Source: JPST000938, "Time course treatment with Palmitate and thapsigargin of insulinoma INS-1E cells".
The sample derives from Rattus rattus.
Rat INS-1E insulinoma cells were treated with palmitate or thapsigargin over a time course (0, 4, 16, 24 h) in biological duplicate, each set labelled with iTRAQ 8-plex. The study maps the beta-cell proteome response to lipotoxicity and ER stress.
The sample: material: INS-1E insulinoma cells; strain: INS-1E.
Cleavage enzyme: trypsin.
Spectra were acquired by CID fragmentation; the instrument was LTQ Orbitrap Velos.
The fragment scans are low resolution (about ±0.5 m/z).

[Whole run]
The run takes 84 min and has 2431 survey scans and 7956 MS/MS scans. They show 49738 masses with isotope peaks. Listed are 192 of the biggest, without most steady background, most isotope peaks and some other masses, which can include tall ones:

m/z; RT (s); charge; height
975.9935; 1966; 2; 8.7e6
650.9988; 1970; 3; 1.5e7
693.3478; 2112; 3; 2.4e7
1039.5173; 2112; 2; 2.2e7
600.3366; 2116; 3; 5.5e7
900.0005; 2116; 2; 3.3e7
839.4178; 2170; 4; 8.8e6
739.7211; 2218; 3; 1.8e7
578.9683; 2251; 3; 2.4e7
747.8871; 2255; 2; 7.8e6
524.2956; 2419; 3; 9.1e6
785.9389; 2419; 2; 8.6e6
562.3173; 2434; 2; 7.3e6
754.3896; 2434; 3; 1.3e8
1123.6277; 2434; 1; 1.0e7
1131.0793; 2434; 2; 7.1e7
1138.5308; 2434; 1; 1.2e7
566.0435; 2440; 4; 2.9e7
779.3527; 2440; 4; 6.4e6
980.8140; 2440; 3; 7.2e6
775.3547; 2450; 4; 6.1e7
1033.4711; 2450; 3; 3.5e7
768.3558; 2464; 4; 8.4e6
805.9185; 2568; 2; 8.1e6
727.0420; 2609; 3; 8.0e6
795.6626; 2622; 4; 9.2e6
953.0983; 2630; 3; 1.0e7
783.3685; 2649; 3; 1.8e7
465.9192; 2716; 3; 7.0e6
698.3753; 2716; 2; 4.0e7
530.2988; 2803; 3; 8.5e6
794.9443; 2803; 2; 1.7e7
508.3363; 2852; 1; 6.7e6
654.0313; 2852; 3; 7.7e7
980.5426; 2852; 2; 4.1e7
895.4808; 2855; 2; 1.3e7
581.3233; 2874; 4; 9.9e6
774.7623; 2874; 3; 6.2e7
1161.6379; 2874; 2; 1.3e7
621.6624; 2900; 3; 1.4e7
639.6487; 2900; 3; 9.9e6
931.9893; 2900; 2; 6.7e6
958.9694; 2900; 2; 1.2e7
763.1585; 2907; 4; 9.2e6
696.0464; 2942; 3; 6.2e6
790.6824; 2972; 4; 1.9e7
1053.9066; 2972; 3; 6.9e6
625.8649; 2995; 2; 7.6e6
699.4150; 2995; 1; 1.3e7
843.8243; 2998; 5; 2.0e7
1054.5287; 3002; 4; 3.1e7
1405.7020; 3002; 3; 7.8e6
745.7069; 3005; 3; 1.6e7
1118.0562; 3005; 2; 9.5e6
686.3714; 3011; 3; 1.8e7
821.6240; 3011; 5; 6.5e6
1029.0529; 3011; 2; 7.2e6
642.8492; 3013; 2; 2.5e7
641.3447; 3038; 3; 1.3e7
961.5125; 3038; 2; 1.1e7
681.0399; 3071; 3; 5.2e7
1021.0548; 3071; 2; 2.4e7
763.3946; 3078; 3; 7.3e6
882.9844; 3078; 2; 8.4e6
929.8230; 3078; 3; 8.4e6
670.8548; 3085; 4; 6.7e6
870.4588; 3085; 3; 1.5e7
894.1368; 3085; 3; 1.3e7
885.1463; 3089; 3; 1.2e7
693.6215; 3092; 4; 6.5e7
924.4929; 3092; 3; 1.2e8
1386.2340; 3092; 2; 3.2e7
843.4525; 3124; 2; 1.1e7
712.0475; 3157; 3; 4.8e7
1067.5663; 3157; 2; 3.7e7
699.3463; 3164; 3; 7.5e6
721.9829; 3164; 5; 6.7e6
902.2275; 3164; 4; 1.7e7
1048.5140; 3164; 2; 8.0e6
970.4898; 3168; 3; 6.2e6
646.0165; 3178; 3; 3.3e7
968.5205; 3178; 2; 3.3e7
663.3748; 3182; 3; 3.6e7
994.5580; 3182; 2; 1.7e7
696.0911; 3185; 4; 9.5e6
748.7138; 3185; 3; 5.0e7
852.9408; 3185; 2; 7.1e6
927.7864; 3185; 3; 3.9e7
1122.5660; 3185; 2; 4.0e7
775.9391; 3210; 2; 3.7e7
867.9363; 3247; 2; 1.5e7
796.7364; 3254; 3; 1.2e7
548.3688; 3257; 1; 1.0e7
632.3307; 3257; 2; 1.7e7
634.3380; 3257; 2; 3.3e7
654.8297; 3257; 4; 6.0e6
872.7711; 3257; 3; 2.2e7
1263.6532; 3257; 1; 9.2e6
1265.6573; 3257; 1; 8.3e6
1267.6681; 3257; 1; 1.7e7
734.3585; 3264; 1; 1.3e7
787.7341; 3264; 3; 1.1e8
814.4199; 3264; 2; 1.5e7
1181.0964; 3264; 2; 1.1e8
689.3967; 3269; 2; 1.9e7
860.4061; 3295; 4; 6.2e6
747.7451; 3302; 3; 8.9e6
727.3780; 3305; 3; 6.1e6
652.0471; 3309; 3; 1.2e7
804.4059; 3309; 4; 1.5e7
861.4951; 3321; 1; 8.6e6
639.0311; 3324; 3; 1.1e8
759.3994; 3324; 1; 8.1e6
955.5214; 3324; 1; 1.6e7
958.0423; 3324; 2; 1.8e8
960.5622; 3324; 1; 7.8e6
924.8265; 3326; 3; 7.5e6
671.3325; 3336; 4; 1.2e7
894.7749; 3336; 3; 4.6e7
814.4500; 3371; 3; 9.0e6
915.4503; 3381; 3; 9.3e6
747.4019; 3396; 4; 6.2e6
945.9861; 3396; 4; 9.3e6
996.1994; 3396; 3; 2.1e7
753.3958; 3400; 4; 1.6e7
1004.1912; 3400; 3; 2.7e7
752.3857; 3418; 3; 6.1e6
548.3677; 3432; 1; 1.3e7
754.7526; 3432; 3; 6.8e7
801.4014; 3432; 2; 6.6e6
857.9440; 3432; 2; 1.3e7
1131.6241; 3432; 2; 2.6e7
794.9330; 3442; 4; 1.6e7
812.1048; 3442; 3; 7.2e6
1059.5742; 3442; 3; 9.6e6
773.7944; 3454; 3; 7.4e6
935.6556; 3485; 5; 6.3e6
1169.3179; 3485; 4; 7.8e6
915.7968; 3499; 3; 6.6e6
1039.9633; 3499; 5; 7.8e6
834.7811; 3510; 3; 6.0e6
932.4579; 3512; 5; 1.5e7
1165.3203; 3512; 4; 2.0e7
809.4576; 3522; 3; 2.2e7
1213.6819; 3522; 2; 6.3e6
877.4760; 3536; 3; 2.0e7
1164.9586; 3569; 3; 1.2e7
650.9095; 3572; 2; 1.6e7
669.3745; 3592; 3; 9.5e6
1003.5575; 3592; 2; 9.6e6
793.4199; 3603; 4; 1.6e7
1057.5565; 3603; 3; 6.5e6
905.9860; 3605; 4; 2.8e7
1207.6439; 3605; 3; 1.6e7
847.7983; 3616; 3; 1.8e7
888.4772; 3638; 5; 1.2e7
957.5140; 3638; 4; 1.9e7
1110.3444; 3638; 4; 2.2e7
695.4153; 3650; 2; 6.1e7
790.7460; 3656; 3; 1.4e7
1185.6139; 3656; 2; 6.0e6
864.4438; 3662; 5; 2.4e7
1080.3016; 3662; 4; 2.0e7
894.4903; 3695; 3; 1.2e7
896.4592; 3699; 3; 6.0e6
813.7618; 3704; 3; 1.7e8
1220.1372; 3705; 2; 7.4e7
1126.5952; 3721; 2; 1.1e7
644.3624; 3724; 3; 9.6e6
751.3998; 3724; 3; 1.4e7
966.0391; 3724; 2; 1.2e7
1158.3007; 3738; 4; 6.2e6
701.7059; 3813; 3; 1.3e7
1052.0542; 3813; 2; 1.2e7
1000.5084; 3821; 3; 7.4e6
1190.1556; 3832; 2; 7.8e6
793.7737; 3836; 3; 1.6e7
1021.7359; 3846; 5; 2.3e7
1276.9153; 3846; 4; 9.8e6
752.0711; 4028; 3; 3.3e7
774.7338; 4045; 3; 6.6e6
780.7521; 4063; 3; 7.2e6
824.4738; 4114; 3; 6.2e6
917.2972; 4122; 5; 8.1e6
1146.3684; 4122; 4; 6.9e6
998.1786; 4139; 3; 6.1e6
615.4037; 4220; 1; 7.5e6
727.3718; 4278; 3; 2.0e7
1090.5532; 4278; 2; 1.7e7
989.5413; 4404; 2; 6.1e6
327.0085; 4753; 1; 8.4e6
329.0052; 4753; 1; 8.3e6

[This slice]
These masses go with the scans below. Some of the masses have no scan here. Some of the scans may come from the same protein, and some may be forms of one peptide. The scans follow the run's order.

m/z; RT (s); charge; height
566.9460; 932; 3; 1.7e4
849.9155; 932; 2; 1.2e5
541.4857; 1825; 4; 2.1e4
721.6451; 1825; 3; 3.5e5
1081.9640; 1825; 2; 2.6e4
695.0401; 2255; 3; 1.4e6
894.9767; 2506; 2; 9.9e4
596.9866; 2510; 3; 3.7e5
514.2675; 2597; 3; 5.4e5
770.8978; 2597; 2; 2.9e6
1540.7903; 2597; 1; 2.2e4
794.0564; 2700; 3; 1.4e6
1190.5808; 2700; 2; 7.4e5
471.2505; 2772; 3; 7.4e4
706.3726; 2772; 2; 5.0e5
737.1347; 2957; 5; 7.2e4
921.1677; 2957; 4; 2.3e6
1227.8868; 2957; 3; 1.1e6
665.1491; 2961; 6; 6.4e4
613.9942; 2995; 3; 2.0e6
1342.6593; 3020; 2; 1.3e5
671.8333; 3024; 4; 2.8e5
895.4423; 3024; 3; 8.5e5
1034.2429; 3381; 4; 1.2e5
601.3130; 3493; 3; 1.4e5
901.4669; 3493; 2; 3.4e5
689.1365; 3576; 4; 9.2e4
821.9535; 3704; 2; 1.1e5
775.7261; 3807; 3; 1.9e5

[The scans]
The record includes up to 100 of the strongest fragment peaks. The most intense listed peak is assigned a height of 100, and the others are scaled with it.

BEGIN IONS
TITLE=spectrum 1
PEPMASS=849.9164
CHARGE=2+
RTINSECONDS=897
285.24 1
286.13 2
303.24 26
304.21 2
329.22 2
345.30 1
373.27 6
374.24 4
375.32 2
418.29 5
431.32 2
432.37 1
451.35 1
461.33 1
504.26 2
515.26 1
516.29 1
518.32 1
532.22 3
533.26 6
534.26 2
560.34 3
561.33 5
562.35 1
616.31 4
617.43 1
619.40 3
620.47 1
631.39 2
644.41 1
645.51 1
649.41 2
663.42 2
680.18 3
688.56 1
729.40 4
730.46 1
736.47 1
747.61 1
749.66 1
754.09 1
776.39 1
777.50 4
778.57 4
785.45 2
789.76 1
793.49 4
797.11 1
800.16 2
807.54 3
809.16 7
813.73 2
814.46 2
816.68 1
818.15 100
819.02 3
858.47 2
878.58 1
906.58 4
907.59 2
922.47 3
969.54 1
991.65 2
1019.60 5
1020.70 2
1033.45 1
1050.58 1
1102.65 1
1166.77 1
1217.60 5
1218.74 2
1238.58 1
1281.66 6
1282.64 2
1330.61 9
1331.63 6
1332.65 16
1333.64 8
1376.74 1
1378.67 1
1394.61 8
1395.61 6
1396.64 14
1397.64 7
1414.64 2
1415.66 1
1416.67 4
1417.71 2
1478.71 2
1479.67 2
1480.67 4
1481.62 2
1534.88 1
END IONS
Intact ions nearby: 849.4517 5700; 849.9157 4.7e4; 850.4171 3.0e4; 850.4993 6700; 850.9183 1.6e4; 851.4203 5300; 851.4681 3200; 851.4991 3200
Fragment assignments:
- y2+, 303.24
- b9+, 1396.64
- b9+ iso1, 1397.64
- y4+, 533.26
- b8+, 1281.66
- y3+, 418.29
- b6+, 1019.60
- b5+, 906.58
- b4+, 777.50
- y6+, 793.49
- y5+, 680.18
- y7+, 922.47
- y10++, 785.45
- b5+ iso1, 907.59
- a6+, 991.65
- y4+ iso1, 534.26
- b8+ iso1, 1282.64
- b6+ iso1, 1020.70
Possible identities:
1. (+42.01)-SSK(+304.21)QEIM(+15.99)DDQR 0.99

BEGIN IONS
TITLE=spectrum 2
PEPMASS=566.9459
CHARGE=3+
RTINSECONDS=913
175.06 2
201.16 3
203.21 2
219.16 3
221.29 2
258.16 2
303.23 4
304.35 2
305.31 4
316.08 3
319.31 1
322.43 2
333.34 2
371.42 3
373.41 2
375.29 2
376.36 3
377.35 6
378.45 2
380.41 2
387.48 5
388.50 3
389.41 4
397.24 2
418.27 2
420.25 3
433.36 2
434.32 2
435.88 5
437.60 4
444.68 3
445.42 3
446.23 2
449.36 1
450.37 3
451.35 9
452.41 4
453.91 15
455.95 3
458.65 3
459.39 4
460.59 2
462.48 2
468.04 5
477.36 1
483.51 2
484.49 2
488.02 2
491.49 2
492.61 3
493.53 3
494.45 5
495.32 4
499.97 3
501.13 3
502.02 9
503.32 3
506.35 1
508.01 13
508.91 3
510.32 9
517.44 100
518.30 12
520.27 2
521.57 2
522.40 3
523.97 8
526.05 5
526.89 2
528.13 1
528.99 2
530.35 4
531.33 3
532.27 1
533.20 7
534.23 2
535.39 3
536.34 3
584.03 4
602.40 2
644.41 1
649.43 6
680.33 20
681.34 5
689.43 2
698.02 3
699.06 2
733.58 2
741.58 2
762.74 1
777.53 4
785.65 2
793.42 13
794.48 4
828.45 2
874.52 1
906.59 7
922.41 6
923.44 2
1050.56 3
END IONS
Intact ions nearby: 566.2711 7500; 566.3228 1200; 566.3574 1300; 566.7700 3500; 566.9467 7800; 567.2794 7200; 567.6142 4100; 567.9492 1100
The same neutral mass as scan 1, in a different charge state and at about the same time. Shared peaks include that scan's b4+, b5+, y2+, y4+, y5+, y6+ and y7+.
Fragment assignments:
- y5+, 680.33
- b5++, 453.91
- y6+, 793.42
- b6++, 510.32
- y10+++, 523.97
- b5+, 906.59
- y4+, 533.20
- b3+, 649.43
- y7+, 922.41
- y5+ iso1, 681.34
- y6+ iso1, 794.48
- y2+, 303.23
- b4+, 777.53
- y8+, 1050.56
- y6++, 397.24
- y7+ iso1, 923.44
- y4+ iso1, 534.23
Possible identities:
1. (+42.01)-SSK(+304.21)QEIM(+15.99)DDQR 0.99

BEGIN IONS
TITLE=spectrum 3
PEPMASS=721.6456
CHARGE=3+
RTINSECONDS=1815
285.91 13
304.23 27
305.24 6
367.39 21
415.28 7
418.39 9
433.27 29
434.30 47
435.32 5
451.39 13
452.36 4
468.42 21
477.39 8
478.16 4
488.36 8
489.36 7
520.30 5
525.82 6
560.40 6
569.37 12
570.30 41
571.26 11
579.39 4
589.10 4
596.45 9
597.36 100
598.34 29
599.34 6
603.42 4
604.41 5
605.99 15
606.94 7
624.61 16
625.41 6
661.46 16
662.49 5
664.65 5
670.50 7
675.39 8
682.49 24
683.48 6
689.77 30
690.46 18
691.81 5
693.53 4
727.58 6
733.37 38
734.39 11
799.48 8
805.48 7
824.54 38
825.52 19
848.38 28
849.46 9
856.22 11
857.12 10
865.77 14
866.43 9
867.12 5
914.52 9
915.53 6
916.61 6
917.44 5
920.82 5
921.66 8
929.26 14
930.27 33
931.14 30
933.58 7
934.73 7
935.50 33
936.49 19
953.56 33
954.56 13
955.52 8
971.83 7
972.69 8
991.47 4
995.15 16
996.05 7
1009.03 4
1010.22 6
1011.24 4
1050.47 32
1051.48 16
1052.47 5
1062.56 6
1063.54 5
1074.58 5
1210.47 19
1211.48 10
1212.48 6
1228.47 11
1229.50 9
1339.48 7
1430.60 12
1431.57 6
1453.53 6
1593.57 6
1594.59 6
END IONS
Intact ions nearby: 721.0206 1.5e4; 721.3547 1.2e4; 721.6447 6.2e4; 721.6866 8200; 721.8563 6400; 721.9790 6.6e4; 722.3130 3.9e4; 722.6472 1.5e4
Fragment assignments:
- b2+, 597.36
- b1+, 434.30
- y4+, 570.30
- y5+, 733.37
- b4+, 824.54
- b12++, 930.27
- y7+ or b5-H2O+, 935.50
- b5+, 953.56
- y8+, 1050.47
- b2+ iso1, 598.34
- y3+, 433.27
- y6+, 848.38
- y2+, 304.23
- a3+, 682.49
- y7++, 468.42
- y5++, 367.39
- b4+ iso1, 825.52
- y9+, 1210.47
- b13++, 995.15
- y8+ iso1, 1051.48
- y10-H2O++, 661.46
- y9++ or b7-H2O++, 605.99
- b11++ or y13++, 865.77
- y4++, 285.91
- b5+ iso1, 954.56
- a2+, 569.37
- b9+, 1430.60
- b7+, 1228.47
- y4+ iso1, 571.26
- y5+ iso1, 734.39
- y9+ iso1, 1211.48
- b7+ iso1, 1229.50
- y6+ iso1, 849.46
- b12-H2O++, 921.66
- y3-H2O+, 415.28
- y10++, 670.50
- y10+, 1339.48
- b10+, 1593.57
- b9+ iso1, 1431.57
- y8++, 525.82
- b10+ iso1, 1594.59
- y11+, 1453.53
- b1+ iso1, 435.32
- b2-H2O+, 579.39
Possible identities:
1. (+304.21)-EYINEC(+57.02)DSDYHEER 0.99

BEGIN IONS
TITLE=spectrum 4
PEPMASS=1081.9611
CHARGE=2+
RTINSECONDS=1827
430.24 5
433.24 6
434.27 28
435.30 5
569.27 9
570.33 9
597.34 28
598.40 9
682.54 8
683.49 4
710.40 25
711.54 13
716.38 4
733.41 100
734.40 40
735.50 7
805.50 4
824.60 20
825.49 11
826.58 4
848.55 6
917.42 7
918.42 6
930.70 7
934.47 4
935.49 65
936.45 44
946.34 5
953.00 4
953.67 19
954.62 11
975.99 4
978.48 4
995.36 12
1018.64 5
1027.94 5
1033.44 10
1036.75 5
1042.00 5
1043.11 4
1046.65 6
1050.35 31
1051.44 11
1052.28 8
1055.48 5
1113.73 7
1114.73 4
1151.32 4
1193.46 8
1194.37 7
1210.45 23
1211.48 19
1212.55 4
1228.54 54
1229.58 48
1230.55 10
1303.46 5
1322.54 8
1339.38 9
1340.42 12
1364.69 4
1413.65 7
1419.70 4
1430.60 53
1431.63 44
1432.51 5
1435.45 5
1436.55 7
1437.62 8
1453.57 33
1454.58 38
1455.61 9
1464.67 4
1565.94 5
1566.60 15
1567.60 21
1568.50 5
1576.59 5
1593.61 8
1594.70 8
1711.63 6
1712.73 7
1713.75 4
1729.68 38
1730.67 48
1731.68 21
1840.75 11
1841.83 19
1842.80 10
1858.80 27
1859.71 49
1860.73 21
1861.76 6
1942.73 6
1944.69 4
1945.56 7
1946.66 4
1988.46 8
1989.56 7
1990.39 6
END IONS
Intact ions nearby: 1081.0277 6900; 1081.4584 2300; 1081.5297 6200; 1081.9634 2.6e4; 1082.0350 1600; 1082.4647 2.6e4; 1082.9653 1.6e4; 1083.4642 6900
Same neutral mass as scan 3, at another charge and at about the same time. Recurring here: scan 3's b10+, y3+, y4+, y5+, y8+, y9+, y10+ and y11+.
Fragment assignments:
- y5+, 733.41
- y7+, 935.49
- b7+, 1228.54
- b9+, 1430.60
- b12+, 1859.71
- b11+, 1730.67
- b7+ iso1, 1229.58
- y7+ iso1, 936.45
- b9+ iso1, 1431.63
- y5+ iso1, 734.40
- y13+, 1729.68
- y11+, 1453.57
- y8+, 1050.35
- b2+, 597.34
- b1+, 434.27
- b3+, 710.40
- y9+, 1210.45
- b11+ iso1, 1731.68
- b12+ iso1, 1860.73
- b4+, 824.60
- b5+, 953.67
- b12-H2O+, 1841.83
- y12+, 1566.60
- b3+ iso1, 711.54
- b4+ iso1, 825.49
- b5+ iso1, 954.62
- y8+ iso1, 1051.44
- y8-NH3+, 1033.44
- y4+, 570.33
- y10+, 1339.38
- b2+ iso1, 598.40
- a2+, 569.27
- y10-NH3+, 1322.54
- a3+, 682.54
- b10+, 1593.61
- y9-NH3+, 1193.46
- b10+ iso1, 1594.70
- y11-NH3+ iso1, 1437.62
- y7-H2O+, 917.42
- b9-NH3+, 1413.65
- y9-NH3+ iso1, 1194.37
- y11-NH3+, 1436.55
- y13-H2O+, 1711.63
- y3+, 433.24
- b1+ iso1, 435.30
- y11-H2O+, 1435.45
- b10-NH3+, 1576.59
- y5-NH3+, 716.38
Possible identities:
1. (+304.21)-EYINEC(+57.02)DSDYHEER 0.99

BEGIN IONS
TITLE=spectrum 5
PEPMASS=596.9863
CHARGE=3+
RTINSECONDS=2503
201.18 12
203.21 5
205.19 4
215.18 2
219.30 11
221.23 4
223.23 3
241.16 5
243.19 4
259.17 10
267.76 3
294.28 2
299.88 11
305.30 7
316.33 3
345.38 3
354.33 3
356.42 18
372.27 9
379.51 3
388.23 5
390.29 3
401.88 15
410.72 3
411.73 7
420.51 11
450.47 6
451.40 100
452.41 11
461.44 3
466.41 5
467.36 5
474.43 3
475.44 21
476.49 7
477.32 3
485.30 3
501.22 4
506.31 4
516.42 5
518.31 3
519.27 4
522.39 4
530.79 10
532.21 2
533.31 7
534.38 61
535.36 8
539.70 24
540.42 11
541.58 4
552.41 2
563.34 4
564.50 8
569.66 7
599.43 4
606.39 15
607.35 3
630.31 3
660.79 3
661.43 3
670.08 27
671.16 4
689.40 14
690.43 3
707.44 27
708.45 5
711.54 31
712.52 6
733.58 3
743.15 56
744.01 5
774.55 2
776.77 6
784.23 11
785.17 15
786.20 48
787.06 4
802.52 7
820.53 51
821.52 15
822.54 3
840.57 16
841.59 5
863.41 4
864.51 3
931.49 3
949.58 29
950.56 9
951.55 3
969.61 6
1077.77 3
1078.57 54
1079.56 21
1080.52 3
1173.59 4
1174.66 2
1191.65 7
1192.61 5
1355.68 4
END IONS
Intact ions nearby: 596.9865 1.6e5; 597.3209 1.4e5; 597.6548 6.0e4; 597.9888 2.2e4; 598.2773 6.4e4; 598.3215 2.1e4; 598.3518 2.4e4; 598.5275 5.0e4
Fragment assignments:
- y1+, 451.40
- b7+, 1078.57
- b5+, 820.53
- y3+, 711.54
- b6+, 949.58
- b9++, 670.08
- b4+, 707.44
- b7++, 539.70
- b7+ iso1, 1079.56
- b6++, 475.44
- y3++, 356.42
- y4+, 840.57
- b5-H2O++, 401.88
- b5+ iso1, 821.52
- b3+, 606.39
- b4-H2O+, 689.40
- y1+ iso1, 452.41
- y2++, 299.88
- b7-H2O++, 530.79
- b6+ iso1, 950.56
- b8+, 1191.65
- b5-H2O+, 802.52
- y5+, 969.61
- y3+ iso1, 712.52
- b4+ iso1, 708.45
- y4+ iso1, 841.59
- b8+ iso1, 1192.61
- y5++, 485.30
- b4-H2O+ iso1, 690.43
- b3+ iso1, 607.35
Possible identities:
1. (+304.21)-DGETLEELM(+15.99)K(+304.21) 0.99

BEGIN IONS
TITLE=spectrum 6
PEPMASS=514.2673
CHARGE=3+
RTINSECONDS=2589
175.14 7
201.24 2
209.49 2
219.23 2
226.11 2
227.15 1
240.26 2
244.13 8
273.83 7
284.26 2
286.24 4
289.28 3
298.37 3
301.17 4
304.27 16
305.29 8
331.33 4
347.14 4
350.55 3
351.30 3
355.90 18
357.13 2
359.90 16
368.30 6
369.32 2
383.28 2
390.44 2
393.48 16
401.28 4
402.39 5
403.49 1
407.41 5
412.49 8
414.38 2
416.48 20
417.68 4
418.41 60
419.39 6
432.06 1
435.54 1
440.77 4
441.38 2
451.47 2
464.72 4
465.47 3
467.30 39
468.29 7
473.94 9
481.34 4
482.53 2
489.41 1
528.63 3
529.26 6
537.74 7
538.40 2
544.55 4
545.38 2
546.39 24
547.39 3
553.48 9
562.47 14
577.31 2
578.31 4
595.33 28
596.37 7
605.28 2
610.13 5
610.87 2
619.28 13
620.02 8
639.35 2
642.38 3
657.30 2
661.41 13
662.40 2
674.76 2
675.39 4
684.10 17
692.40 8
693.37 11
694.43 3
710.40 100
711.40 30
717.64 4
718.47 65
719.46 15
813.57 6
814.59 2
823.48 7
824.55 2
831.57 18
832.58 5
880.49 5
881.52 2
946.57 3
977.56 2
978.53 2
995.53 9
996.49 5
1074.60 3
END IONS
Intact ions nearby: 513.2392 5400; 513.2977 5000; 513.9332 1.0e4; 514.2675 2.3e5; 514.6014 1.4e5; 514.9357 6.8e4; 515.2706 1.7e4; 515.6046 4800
Fragment assignments:
- y5+, 710.40
- b4+, 718.47
- b1+, 418.41
- y3+, 467.30
- y5+ iso1, 711.40
- y4+, 595.33
- b2+, 546.39
- b5++, 416.48
- b5+, 831.57
- y5++, 355.90
- b9++, 684.10
- b4++, 359.90
- y2+, 304.27
- b4+ iso1, 719.46
- y9++, 562.47
- b3+, 661.41
- b8++, 619.28
- y5-NH3+, 693.37
- b6++, 473.94
- y9-H2O++, 553.48
- y8+, 995.53
- y5-H2O+, 692.40
- y4+ iso1, 596.37
- y1+, 175.14
- y6+, 823.48
- y3+ iso1, 468.29
- b1+ iso1, 419.39
- b5-H2O+, 813.57
- y7+, 880.49
- y8+ iso1, 996.49
- b5+ iso1, 832.58
- y7++, 440.77
- y4-NH3+, 578.31
- y2-H2O+, 286.24
- b2+ iso1, 547.39
- b7+, 1074.60
- b6+, 946.57
- y5-NH3+ iso1, 694.43
- y6+ iso1, 824.55
- b3+ iso1, 662.40
- y4-H2O+, 577.31
- y7+ iso1, 881.52
- b5-H2O+ iso1, 814.59
Possible identities:
1. (+304.21)-LQDGLDQYER 0.99

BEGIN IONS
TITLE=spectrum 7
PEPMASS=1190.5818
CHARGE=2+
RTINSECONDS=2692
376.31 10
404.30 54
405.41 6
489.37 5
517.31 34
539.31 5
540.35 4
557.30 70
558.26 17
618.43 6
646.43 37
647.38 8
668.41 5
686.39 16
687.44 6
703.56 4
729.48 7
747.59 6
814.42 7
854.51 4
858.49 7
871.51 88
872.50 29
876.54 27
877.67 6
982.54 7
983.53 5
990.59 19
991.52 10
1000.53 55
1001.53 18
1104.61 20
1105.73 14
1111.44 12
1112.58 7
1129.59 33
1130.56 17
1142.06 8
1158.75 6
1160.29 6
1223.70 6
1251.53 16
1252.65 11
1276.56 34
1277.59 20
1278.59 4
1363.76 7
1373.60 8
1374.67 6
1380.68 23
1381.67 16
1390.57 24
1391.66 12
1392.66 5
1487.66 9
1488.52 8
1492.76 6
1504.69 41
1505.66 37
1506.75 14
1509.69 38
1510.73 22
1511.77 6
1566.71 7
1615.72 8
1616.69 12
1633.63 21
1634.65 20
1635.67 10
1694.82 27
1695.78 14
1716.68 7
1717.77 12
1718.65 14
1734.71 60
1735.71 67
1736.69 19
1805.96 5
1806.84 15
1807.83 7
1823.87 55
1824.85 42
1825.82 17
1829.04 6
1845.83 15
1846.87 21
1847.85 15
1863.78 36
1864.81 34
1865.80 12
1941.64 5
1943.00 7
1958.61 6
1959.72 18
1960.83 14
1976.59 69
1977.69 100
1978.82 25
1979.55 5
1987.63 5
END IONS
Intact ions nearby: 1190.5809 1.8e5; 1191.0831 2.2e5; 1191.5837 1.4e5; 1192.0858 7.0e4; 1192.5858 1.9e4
Fragment assignments:
- y8+, 871.51
- y5+, 557.30
- y15+ iso1, 1735.71
- y15+, 1734.71
- y9+, 1000.53
- b13+, 1823.87
- b1+, 404.30
- b13+ iso1, 1824.85
- y13+, 1504.69
- b10+, 1509.69
- b3+, 646.43
- y13+ iso1, 1505.66
- y16+, 1863.78
- b2+, 517.31
- y16+ iso1, 1864.81
- y11+, 1276.56
- y10+, 1129.59
- y8+ iso1, 872.50
- b5+, 876.54
- b12+, 1694.82
- y12+, 1390.57
- b9+, 1380.68
- b10+ iso1, 1510.73
- y14+, 1633.63
- y16-NH3+, 1846.87
- y14+ iso1, 1634.65
- b7+, 1104.61
- y11+ iso1, 1277.59
- b6+, 990.59
- y9+ iso1, 1001.53
- y10+ iso1, 1130.56
- y5+ iso1, 558.26
- b8+, 1251.53
- b9+ iso1, 1381.67
- y6+, 686.39
- y16-H2O+, 1845.83
- b13-NH3+, 1806.84
- y16-NH3+ iso1, 1847.85
- b7+ iso1, 1105.73
- b12+ iso1, 1695.78
- y15-NH3+ iso1, 1718.65
- y10-H2O+, 1111.44
- y15-NH3+, 1717.77
- y12+ iso1, 1391.66
- y14-NH3+, 1616.69
- b8+ iso1, 1252.65
- b6+ iso1, 991.52
- a1+, 376.31
- y13-NH3+, 1487.66
- b3+ iso1, 647.38
- y13-NH3+ iso1, 1488.52
- y12-NH3+, 1373.60
- y14-H2O+, 1615.72
- b9-NH3+, 1363.76
- b4-H2O+, 729.48
- y9-H2O+, 982.54
- b5-H2O+, 858.49
- b13-NH3+ iso1, 1807.83
- y7+, 814.42
- b11+, 1566.71
- y15-H2O+, 1716.68
- a3+, 618.43
- b10-NH3+, 1492.76
- b1+ iso1, 405.41
- y6+ iso1, 687.44
- a8+, 1223.70
- b4+, 747.59
- b5+ iso1, 877.67
- y12-NH3+ iso1, 1374.67
- b13-H2O+, 1805.96
- y5-H2O+, 539.31
- a2+, 489.37
- y6-H2O+, 668.41
- y8-NH3+, 854.51
Possible identities:
1. (+304.21)-VLETENNFEEGQEPSPTR 0.99

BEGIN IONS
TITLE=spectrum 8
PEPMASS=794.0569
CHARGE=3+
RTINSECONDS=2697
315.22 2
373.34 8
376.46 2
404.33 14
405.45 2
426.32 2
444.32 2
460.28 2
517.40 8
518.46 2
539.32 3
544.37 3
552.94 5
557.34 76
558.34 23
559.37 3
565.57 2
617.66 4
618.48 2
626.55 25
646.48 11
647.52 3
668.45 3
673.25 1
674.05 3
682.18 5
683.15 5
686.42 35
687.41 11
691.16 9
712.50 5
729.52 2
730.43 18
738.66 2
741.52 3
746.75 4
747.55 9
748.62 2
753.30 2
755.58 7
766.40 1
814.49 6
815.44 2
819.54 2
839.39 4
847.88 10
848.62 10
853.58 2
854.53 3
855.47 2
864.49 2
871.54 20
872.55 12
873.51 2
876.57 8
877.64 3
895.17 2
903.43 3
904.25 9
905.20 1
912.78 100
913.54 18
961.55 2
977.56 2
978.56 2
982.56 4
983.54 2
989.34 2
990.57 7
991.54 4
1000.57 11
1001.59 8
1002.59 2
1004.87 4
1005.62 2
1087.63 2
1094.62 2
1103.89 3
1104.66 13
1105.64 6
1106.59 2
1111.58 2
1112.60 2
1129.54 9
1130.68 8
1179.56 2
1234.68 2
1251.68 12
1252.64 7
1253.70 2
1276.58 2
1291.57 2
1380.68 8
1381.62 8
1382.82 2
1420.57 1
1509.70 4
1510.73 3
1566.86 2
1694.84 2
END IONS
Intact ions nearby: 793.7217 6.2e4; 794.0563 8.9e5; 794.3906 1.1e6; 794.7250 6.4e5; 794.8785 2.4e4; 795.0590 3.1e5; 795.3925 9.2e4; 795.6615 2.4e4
Same neutral mass as scan 7, in a different charge state and at about the same time. Shared peaks include scan 7's b11+, b12+, y5+, y6+, y7+, y8+, y9+ and y10+.
Fragment assignments:
- b13++, 912.78
- y5+, 557.34
- y6+, 686.42
- b8++, 626.55
- y5+ iso1, 558.34
- y8+, 871.54
- b1+, 404.33
- b7+, 1104.66
- y8+ iso1, 872.55
- b8+, 1251.68
- y6+ iso1, 687.41
- y9+, 1000.57
- b3+, 646.48
- b12++, 847.88
- b9++, 691.16
- b4+, 747.55
- y10+, 1129.54
- y9+ iso1, 1001.59
- y3+, 373.34
- b5+, 876.57
- b9+, 1380.68
- b9+ iso1, 1381.62
- b2+, 517.40
- y10+ iso1, 1130.68
- b6+, 990.57
- b10++, 755.58
- b8+ iso1, 1252.64
- b7+ iso1, 1105.64
- y7+, 814.49
- b10+, 1509.70
- y9-H2O+, 982.56
- b6+ iso1, 991.54
- y8-NH3+, 854.53
- y6-H2O+, 668.45
- b5+ iso1, 877.64
- y5-H2O+, 539.32
- b10+ iso1, 1510.73
- b3+ iso1, 647.52
- y7+ iso1, 815.44
- y8-H2O+, 853.58
- y4+, 460.28
- b11+, 1566.86
- b1+ iso1, 405.45
- y10-NH3+, 1112.60
- y10-H2O+, 1111.58
- b2+ iso1, 518.46
- y8-NH3+ iso1, 855.47
- b12+, 1694.84
- b4+ iso1, 748.62
Possible identities:
1. (+304.21)-VLETENNFEEGQEPSPTR 0.99

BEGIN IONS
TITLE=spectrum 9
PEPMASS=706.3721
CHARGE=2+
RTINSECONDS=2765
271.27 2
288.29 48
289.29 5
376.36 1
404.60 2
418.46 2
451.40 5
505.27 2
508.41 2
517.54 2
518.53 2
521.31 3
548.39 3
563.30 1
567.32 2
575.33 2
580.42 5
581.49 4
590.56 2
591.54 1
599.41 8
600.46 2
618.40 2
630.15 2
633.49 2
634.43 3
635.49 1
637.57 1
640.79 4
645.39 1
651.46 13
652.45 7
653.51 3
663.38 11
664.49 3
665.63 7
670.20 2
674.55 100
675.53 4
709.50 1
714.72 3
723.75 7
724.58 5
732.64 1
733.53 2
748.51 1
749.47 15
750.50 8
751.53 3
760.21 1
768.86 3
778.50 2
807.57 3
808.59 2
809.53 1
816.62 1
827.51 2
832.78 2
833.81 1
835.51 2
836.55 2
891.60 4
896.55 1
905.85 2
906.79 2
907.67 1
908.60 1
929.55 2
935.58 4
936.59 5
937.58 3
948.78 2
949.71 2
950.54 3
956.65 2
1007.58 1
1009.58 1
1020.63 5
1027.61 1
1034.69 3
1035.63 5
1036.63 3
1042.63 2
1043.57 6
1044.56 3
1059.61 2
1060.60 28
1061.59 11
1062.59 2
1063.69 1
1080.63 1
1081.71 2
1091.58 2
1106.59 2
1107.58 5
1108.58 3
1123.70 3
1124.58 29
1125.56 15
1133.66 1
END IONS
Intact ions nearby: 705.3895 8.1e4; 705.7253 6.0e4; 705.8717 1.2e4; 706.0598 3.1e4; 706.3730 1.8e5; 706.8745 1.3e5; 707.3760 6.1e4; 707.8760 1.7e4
Fragment assignments:
- y2+, 288.29
- b7+, 1124.58
- b4+, 749.47
- b7+ iso1, 1125.56
- y5+, 663.38
- b4+ iso1, 750.50
- y8+, 1020.63
- y7+, 891.60
- y5+ iso1, 664.49
- b3+, 634.43
- b2+, 521.31
- y6+, 778.50
- b3+ iso1, 635.49
Possible identities:
1. (+304.21)-SELDM(+15.99)LDIR 0.99

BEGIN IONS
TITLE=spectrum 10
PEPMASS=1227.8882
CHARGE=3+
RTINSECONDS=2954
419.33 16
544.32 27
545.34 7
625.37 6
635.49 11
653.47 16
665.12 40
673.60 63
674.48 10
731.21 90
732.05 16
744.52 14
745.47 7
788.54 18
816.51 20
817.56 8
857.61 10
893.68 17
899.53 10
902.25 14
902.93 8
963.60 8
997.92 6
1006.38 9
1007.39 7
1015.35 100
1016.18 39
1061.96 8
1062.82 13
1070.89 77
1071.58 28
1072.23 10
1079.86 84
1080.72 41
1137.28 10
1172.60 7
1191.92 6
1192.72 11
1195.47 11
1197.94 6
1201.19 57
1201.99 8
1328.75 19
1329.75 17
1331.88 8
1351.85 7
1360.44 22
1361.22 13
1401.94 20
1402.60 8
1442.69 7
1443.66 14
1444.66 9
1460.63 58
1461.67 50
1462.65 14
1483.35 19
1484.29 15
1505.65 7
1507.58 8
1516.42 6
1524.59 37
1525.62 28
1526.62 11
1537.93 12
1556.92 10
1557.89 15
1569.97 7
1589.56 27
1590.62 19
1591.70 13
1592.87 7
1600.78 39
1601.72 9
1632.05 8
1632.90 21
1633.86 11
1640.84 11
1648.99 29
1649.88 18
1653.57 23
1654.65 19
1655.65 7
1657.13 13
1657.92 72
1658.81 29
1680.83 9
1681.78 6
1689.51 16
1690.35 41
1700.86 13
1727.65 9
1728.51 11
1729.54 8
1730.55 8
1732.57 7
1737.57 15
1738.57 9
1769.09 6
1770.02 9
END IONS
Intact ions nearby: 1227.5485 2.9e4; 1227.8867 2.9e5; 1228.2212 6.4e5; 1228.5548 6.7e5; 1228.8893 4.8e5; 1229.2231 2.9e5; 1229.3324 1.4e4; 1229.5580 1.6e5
Fragment assignments:
- y16++, 1015.35
- y11++, 731.21
- y17++, 1079.86
- y10++ or y5+, 673.60
- y11+, 1460.63
- y19++, 1201.19
- y11+ iso1, 1461.67
- b25++, 1690.35
- b10+, 1524.59
- b10+ iso1, 1525.62
- y4+, 544.32
- b11+, 1653.57
- y22++, 1360.44
- b4+, 816.51
- y10-NH3+, 1328.75
- b11+ iso1, 1654.65
- y12++ or a4+, 788.54
- y10-NH3+ iso1, 1329.75
- b1+, 419.33
- b3+, 653.47
- y14++, 902.25
- y6+, 744.52
- y11-NH3+, 1443.66
- y7+, 857.61
- y18++, 1137.28
- y11-NH3+ iso1, 1444.66
- y21++, 1331.88
- b10-NH3+, 1507.58
- b5+, 963.60
- b4+ iso1, 817.56
- y26++, 1632.05
- y4+ iso1, 545.34
- y11-H2O+, 1442.69
- b12-H2O+, 1732.57
- b23++, 1569.97
- y6+ iso1, 745.47
- a3+, 625.37
Possible identities:
1. (+304.21)-NSFYM(+15.99)GTC(+57.02)QDEPEQVDDW(+31.99)NRIAELQQR 0.85

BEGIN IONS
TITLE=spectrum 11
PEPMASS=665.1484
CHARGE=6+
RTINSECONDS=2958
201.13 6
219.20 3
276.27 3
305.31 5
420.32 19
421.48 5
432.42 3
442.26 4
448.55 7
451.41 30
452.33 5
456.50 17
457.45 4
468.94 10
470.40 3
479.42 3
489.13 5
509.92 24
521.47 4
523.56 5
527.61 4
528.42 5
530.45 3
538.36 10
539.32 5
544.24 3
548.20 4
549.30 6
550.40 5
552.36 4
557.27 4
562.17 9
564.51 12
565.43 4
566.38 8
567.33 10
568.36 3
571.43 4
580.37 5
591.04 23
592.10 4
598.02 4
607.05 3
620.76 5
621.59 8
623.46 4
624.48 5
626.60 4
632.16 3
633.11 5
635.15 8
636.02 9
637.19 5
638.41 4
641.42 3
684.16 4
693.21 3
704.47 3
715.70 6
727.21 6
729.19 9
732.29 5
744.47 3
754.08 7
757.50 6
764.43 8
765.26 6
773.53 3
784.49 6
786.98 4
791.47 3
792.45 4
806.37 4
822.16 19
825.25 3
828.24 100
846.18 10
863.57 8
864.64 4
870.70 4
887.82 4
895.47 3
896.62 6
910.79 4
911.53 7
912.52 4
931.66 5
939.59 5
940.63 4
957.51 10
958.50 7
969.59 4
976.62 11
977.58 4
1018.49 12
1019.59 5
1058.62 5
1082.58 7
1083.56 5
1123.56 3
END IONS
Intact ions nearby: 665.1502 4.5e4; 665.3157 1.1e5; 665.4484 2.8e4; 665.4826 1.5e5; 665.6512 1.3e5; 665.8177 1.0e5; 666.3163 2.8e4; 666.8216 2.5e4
Fragment assignments: nothing assigned
Possible identities: no peptide assigned

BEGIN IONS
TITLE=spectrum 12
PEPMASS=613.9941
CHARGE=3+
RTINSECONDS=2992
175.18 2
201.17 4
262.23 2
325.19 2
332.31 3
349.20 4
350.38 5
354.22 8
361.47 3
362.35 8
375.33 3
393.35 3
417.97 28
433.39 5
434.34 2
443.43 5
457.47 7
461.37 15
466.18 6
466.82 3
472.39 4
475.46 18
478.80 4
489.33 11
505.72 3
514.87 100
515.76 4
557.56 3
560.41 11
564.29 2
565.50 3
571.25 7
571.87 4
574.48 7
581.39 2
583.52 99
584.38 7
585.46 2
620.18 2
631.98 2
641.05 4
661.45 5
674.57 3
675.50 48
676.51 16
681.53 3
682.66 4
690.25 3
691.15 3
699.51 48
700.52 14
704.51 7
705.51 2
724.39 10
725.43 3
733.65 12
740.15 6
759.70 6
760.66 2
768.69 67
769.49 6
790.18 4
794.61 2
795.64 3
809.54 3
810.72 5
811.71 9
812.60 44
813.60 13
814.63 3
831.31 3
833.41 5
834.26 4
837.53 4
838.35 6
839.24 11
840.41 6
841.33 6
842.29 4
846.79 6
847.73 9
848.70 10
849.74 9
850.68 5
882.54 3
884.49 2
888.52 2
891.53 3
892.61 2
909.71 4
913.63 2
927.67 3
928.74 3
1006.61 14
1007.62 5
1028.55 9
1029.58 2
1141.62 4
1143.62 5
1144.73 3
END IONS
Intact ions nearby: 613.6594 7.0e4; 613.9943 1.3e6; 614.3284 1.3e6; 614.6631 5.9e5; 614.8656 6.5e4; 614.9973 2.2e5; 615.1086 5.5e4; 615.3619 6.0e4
Fragment assignments:
- y11++, 583.52
- b4+, 675.50
- a2+, 461.37
- y7+, 733.65
- b2+, 489.33
- b3+, 560.41
- y3+, 349.20
- y2+, 262.23
Possible identities:
1. (+304.21)-SPADGLYVLAEASSR 0.45

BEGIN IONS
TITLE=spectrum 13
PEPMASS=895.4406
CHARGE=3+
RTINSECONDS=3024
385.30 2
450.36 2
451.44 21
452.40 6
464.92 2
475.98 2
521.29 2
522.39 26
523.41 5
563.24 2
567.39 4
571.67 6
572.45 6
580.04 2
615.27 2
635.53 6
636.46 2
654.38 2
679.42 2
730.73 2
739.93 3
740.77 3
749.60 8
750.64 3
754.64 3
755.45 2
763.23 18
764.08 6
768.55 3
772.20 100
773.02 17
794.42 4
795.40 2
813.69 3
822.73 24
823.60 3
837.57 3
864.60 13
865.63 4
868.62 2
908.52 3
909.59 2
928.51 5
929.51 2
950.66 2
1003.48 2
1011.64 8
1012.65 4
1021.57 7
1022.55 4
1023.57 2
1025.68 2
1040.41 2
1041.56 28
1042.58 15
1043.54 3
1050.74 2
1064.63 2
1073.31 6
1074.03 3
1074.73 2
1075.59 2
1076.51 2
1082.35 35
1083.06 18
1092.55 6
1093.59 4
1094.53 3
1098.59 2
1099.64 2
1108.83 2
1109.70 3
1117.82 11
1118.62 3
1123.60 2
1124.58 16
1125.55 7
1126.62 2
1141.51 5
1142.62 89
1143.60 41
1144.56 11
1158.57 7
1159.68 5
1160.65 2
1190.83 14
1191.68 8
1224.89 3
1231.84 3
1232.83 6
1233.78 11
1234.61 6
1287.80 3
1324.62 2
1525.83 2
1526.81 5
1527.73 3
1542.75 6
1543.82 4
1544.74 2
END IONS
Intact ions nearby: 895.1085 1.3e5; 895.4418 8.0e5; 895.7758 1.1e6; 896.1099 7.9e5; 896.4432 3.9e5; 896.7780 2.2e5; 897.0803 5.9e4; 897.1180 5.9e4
Fragment assignments:
- y11++, 772.20
- b7+, 1142.62
- b7+ iso1, 1143.60
- b16++, 1082.35
- b6+, 1041.56
- y2+, 522.39
- y12++, 822.73
- y1+, 451.44
- b7-H2O+, 1124.58
- b6+ iso1, 1042.58
- y5+, 864.60
- b17++, 1117.82
- y6+, 1011.64
- y4+, 749.60
- y3+, 635.53
- y11+, 1542.75
- b5+, 928.51
- b11+, 1526.81
- y2+ iso1, 523.41
- b2+, 567.39
- y11+ iso1, 1543.82
- y6+ iso1, 1012.65
- y5+ iso1, 865.63
- b12++, 837.57
- b4+, 768.55
- b11+ iso1, 1527.73
- y8+, 1287.80
- y4+ iso1, 750.64
- b5+ iso1, 929.51
- b3+, 654.38
- y3+ iso1, 636.46
Possible identities:
1. (+304.21)-FDSNC(+57.02)ITPGTEFM(+15.99)DNLAK(+304.21) 0.99

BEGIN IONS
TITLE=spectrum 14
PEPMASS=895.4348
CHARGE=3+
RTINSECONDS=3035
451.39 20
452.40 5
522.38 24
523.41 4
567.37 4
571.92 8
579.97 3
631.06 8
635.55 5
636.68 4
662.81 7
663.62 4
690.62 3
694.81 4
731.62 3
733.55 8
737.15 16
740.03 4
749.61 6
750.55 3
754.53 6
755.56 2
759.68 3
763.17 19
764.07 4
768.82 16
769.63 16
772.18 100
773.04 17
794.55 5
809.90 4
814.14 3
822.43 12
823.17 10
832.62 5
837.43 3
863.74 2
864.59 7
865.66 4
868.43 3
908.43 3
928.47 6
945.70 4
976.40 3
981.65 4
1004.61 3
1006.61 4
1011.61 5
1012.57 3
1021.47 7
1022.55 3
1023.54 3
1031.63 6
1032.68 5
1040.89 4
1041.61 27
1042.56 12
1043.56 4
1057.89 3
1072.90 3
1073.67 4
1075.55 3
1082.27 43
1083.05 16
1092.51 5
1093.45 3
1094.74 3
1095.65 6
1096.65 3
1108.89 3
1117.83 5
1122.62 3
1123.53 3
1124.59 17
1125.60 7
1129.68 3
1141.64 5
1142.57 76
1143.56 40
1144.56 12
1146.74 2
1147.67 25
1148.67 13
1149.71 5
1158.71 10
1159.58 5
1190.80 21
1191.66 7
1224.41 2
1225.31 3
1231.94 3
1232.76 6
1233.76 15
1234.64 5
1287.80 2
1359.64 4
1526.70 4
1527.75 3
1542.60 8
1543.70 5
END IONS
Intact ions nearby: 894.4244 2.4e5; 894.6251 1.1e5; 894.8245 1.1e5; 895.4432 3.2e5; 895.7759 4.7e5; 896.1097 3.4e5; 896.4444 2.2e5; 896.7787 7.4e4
The same precursor as scan 13 and at about the same time. The peaks in common include that scan's y2+, y3+, y4+, y5+, y6+, y8+, y11++ and y12++.
Fragment assignments:
- y11++, 772.18
- b7+, 1142.57
- b16++, 1082.27
- b7+ iso1, 1143.56
- b6+, 1041.61
- y2+, 522.38
- y1+, 451.39
- y11-H2O++, 763.17
- b7-H2O+, 1124.59
- y12++, 822.43
- b6+ iso1, 1042.56
- y7+, 1158.71
- b7++, 571.92
- y5+, 864.59
- y4+, 749.61
- b5+, 928.47
- y3+, 635.55
- y6+, 1011.61
- y7+ iso1, 1159.58
- y7-NH3+, 1141.64
- b2+, 567.37
- y2+ iso1, 523.41
- b11+, 1526.70
- y5+ iso1, 865.66
- y4+ iso1, 750.55
- y6+ iso1, 1012.57
- b11+ iso1, 1527.75
- y8+, 1287.80
Possible identities:
1. (+304.21)-FDSNC(+57.02)ITPGTEFM(+15.99)DNLAK(+304.21) 0.90

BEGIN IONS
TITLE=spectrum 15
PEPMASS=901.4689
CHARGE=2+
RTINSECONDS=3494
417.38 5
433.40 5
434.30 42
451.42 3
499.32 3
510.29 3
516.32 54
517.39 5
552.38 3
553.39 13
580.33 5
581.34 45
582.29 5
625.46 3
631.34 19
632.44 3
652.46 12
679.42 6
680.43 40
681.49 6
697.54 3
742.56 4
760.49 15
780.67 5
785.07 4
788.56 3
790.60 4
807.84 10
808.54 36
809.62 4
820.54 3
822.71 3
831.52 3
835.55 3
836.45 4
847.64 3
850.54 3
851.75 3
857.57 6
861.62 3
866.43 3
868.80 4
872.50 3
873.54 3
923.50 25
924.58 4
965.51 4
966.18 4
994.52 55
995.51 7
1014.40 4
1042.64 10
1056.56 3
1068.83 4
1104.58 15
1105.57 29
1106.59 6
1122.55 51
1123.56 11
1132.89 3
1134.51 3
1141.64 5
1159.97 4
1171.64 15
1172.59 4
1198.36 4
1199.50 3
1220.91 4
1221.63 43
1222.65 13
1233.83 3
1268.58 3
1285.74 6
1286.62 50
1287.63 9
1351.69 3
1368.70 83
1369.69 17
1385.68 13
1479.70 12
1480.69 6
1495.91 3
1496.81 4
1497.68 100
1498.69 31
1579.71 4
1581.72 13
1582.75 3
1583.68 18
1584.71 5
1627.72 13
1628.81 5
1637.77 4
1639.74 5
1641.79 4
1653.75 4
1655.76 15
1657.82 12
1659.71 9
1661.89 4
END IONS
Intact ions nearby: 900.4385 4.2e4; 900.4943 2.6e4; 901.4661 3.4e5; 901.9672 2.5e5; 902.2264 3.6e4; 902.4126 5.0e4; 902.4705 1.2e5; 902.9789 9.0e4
Fragment assignments:
- y11+, 1368.70
- y8+, 994.52
- y4+, 516.32
- y9+, 1122.55
- b8+, 1286.62
- b2+, 581.34
- y10+, 1221.63
- b1+, 434.30
- b3+, 680.43
- b4+, 808.54
- y9-NH3+, 1105.57
- y7+, 923.50
- y5+, 631.34
- y11+ iso1, 1369.69
- y9-H2O+, 1104.58
- b7+, 1171.64
- y6+, 760.49
- b11+, 1627.72
- y10+ iso1, 1222.65
- a2+, 553.39
- b9+, 1385.68
- a3+, 652.46
- y9+ iso1, 1123.56
- b6+, 1042.64
- b8+ iso1, 1287.63
- y8+ iso1, 995.51
- y9-NH3+ iso1, 1106.59
- b3+ iso1, 681.49
- b11+ iso1, 1628.81
- y3+, 417.38
- b2+ iso1, 582.29
- y4+ iso1, 517.39
- b4-H2O+, 790.60
- b7+ iso1, 1172.59
- b4+ iso1, 809.62
- y7+ iso1, 924.58
- y11-NH3+, 1351.69
- b8-H2O+, 1268.58
- y5+ iso1, 632.44
- y4-NH3+, 499.32
- b5-H2O+, 861.62
Possible identities:
1. (+304.21)-EFVQAYEDVLER 0.99

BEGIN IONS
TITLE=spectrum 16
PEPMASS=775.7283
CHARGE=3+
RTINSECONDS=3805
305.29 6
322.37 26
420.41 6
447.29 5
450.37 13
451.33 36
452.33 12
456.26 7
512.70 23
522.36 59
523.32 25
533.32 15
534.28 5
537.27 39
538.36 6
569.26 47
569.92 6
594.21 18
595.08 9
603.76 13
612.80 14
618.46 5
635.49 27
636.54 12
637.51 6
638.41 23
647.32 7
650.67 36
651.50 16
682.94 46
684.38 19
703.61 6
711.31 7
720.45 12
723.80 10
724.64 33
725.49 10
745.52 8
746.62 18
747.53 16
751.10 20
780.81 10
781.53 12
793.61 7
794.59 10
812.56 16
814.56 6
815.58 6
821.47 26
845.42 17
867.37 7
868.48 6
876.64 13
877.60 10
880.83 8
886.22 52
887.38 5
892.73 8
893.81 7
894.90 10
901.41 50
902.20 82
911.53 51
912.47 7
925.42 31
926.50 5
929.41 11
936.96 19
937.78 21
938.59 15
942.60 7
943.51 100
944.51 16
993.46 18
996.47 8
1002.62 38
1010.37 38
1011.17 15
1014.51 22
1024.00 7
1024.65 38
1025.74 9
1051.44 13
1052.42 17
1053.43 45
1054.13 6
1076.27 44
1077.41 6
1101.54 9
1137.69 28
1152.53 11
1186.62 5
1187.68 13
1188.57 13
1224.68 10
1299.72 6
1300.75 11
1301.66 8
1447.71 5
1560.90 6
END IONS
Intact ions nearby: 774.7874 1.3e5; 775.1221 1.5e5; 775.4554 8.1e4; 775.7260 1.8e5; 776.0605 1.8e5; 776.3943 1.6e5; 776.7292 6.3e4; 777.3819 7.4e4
Fragment assignments:
- y8+, 943.51
- b15-H2O++, 886.22
- b6+, 911.53
- b11-H2O++, 682.94
- b18++, 1076.27
- y4+, 537.27
- b17++, 1002.62
- b7+, 1024.65
- y8-H2O+, 925.42
- b8+, 1137.69
- y2+, 322.37
- b14++, 821.47
- y9+, 1014.51
- y5+, 684.38
- b14-H2O++ or b5+, 812.56
- y8+ iso1, 944.51
- b9++, 612.80
- y3+, 450.37
- b12++, 720.45
- b15++, 894.90
- b9+, 1224.68
- y10+, 1101.54
- b7+ iso1, 1025.74
- b6+ iso1, 912.47
- b10-H2O++, 647.32
- y4+ iso1, 538.36
- y2-NH3+, 305.29
Possible identities:
1. (+304.21)-GTDFSVLLSSAGDSFSQFR 0.99

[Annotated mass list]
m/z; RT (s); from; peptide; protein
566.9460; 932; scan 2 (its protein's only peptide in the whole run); (+42.01)-SSK(+304.21)QEIM(+15.99)DDQR; Esf1 (rests on one peptide)
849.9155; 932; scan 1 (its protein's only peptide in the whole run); (+42.01)-SSK(+304.21)QEIM(+15.99)DDQR; Esf1 (rests on one peptide)
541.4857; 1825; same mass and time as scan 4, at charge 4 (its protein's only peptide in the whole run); (+304.21)-EYINEC(+57.02)DSDYHEER; Usp9x (rests on one peptide)
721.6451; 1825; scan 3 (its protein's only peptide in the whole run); (+304.21)-EYINEC(+57.02)DSDYHEER; Usp9x (rests on one peptide)
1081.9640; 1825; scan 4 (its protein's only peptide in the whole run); (+304.21)-EYINEC(+57.02)DSDYHEER; Usp9x (rests on one peptide)
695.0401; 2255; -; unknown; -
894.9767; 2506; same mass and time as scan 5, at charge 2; (+304.21)-DGETLEELM(+15.99)K(+304.21); Pls3
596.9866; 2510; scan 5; (+304.21)-DGETLEELM(+15.99)K(+304.21); Pls3
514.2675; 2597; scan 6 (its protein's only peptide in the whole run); (+304.21)-LQDGLDQYER; Armh3 (rests on one peptide)
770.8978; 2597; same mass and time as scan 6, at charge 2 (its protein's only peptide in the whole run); (+304.21)-LQDGLDQYER; Armh3 (rests on one peptide)
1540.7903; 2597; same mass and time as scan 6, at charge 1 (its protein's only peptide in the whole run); (+304.21)-LQDGLDQYER; Armh3 (rests on one peptide)
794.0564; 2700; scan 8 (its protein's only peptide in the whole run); (+304.21)-VLETENNFEEGQEPSPTR; Macf1 (rests on one peptide)
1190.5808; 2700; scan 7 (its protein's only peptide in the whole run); (+304.21)-VLETENNFEEGQEPSPTR; Macf1 (rests on one peptide)
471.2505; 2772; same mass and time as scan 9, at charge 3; (+304.21)-SELDM(+15.99)LDIR; Anxa6
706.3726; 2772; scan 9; (+304.21)-SELDM(+15.99)LDIR; Anxa6
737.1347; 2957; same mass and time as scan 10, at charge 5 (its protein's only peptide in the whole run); (+304.21)-NSFYM(+15.99)GTC(+57.02)QDEPEQVDDW(+31.99)NRIAELQQR; Numa1 (rests on one peptide)
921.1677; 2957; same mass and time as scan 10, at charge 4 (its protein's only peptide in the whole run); (+304.21)-NSFYM(+15.99)GTC(+57.02)QDEPEQVDDW(+31.99)NRIAELQQR; Numa1 (rests on one peptide)
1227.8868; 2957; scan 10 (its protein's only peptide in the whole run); (+304.21)-NSFYM(+15.99)GTC(+57.02)QDEPEQVDDW(+31.99)NRIAELQQR; Numa1 (rests on one peptide)
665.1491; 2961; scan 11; unknown; -
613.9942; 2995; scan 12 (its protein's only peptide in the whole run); (+304.21)-SPADGLYVLAEASSR (only a guess); Adaptor related protein complex 5 subunit zeta 1 (A0ABK0LWU2), if the peptide is right (rests on one peptide)
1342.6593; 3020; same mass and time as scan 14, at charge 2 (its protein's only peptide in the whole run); (+304.21)-FDSNC(+57.02)ITPGTEFM(+15.99)DNLAK(+304.21); Xrn2 (rests on one peptide)
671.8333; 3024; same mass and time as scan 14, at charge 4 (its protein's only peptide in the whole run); (+304.21)-FDSNC(+57.02)ITPGTEFM(+15.99)DNLAK(+304.21); Xrn2 (rests on one peptide)
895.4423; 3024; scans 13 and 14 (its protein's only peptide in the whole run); (+304.21)-FDSNC(+57.02)ITPGTEFM(+15.99)DNLAK(+304.21); Xrn2 (rests on one peptide)
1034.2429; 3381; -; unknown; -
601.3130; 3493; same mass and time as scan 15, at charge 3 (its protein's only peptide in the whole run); (+304.21)-EFVQAYEDVLER; Macf1 (rests on one peptide)
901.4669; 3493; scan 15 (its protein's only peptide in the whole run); (+304.21)-EFVQAYEDVLER; Macf1 (rests on one peptide)
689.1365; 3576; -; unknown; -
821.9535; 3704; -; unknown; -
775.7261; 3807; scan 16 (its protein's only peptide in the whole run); (+304.21)-GTDFSVLLSSAGDSFSQFR; Aven (rests on one peptide)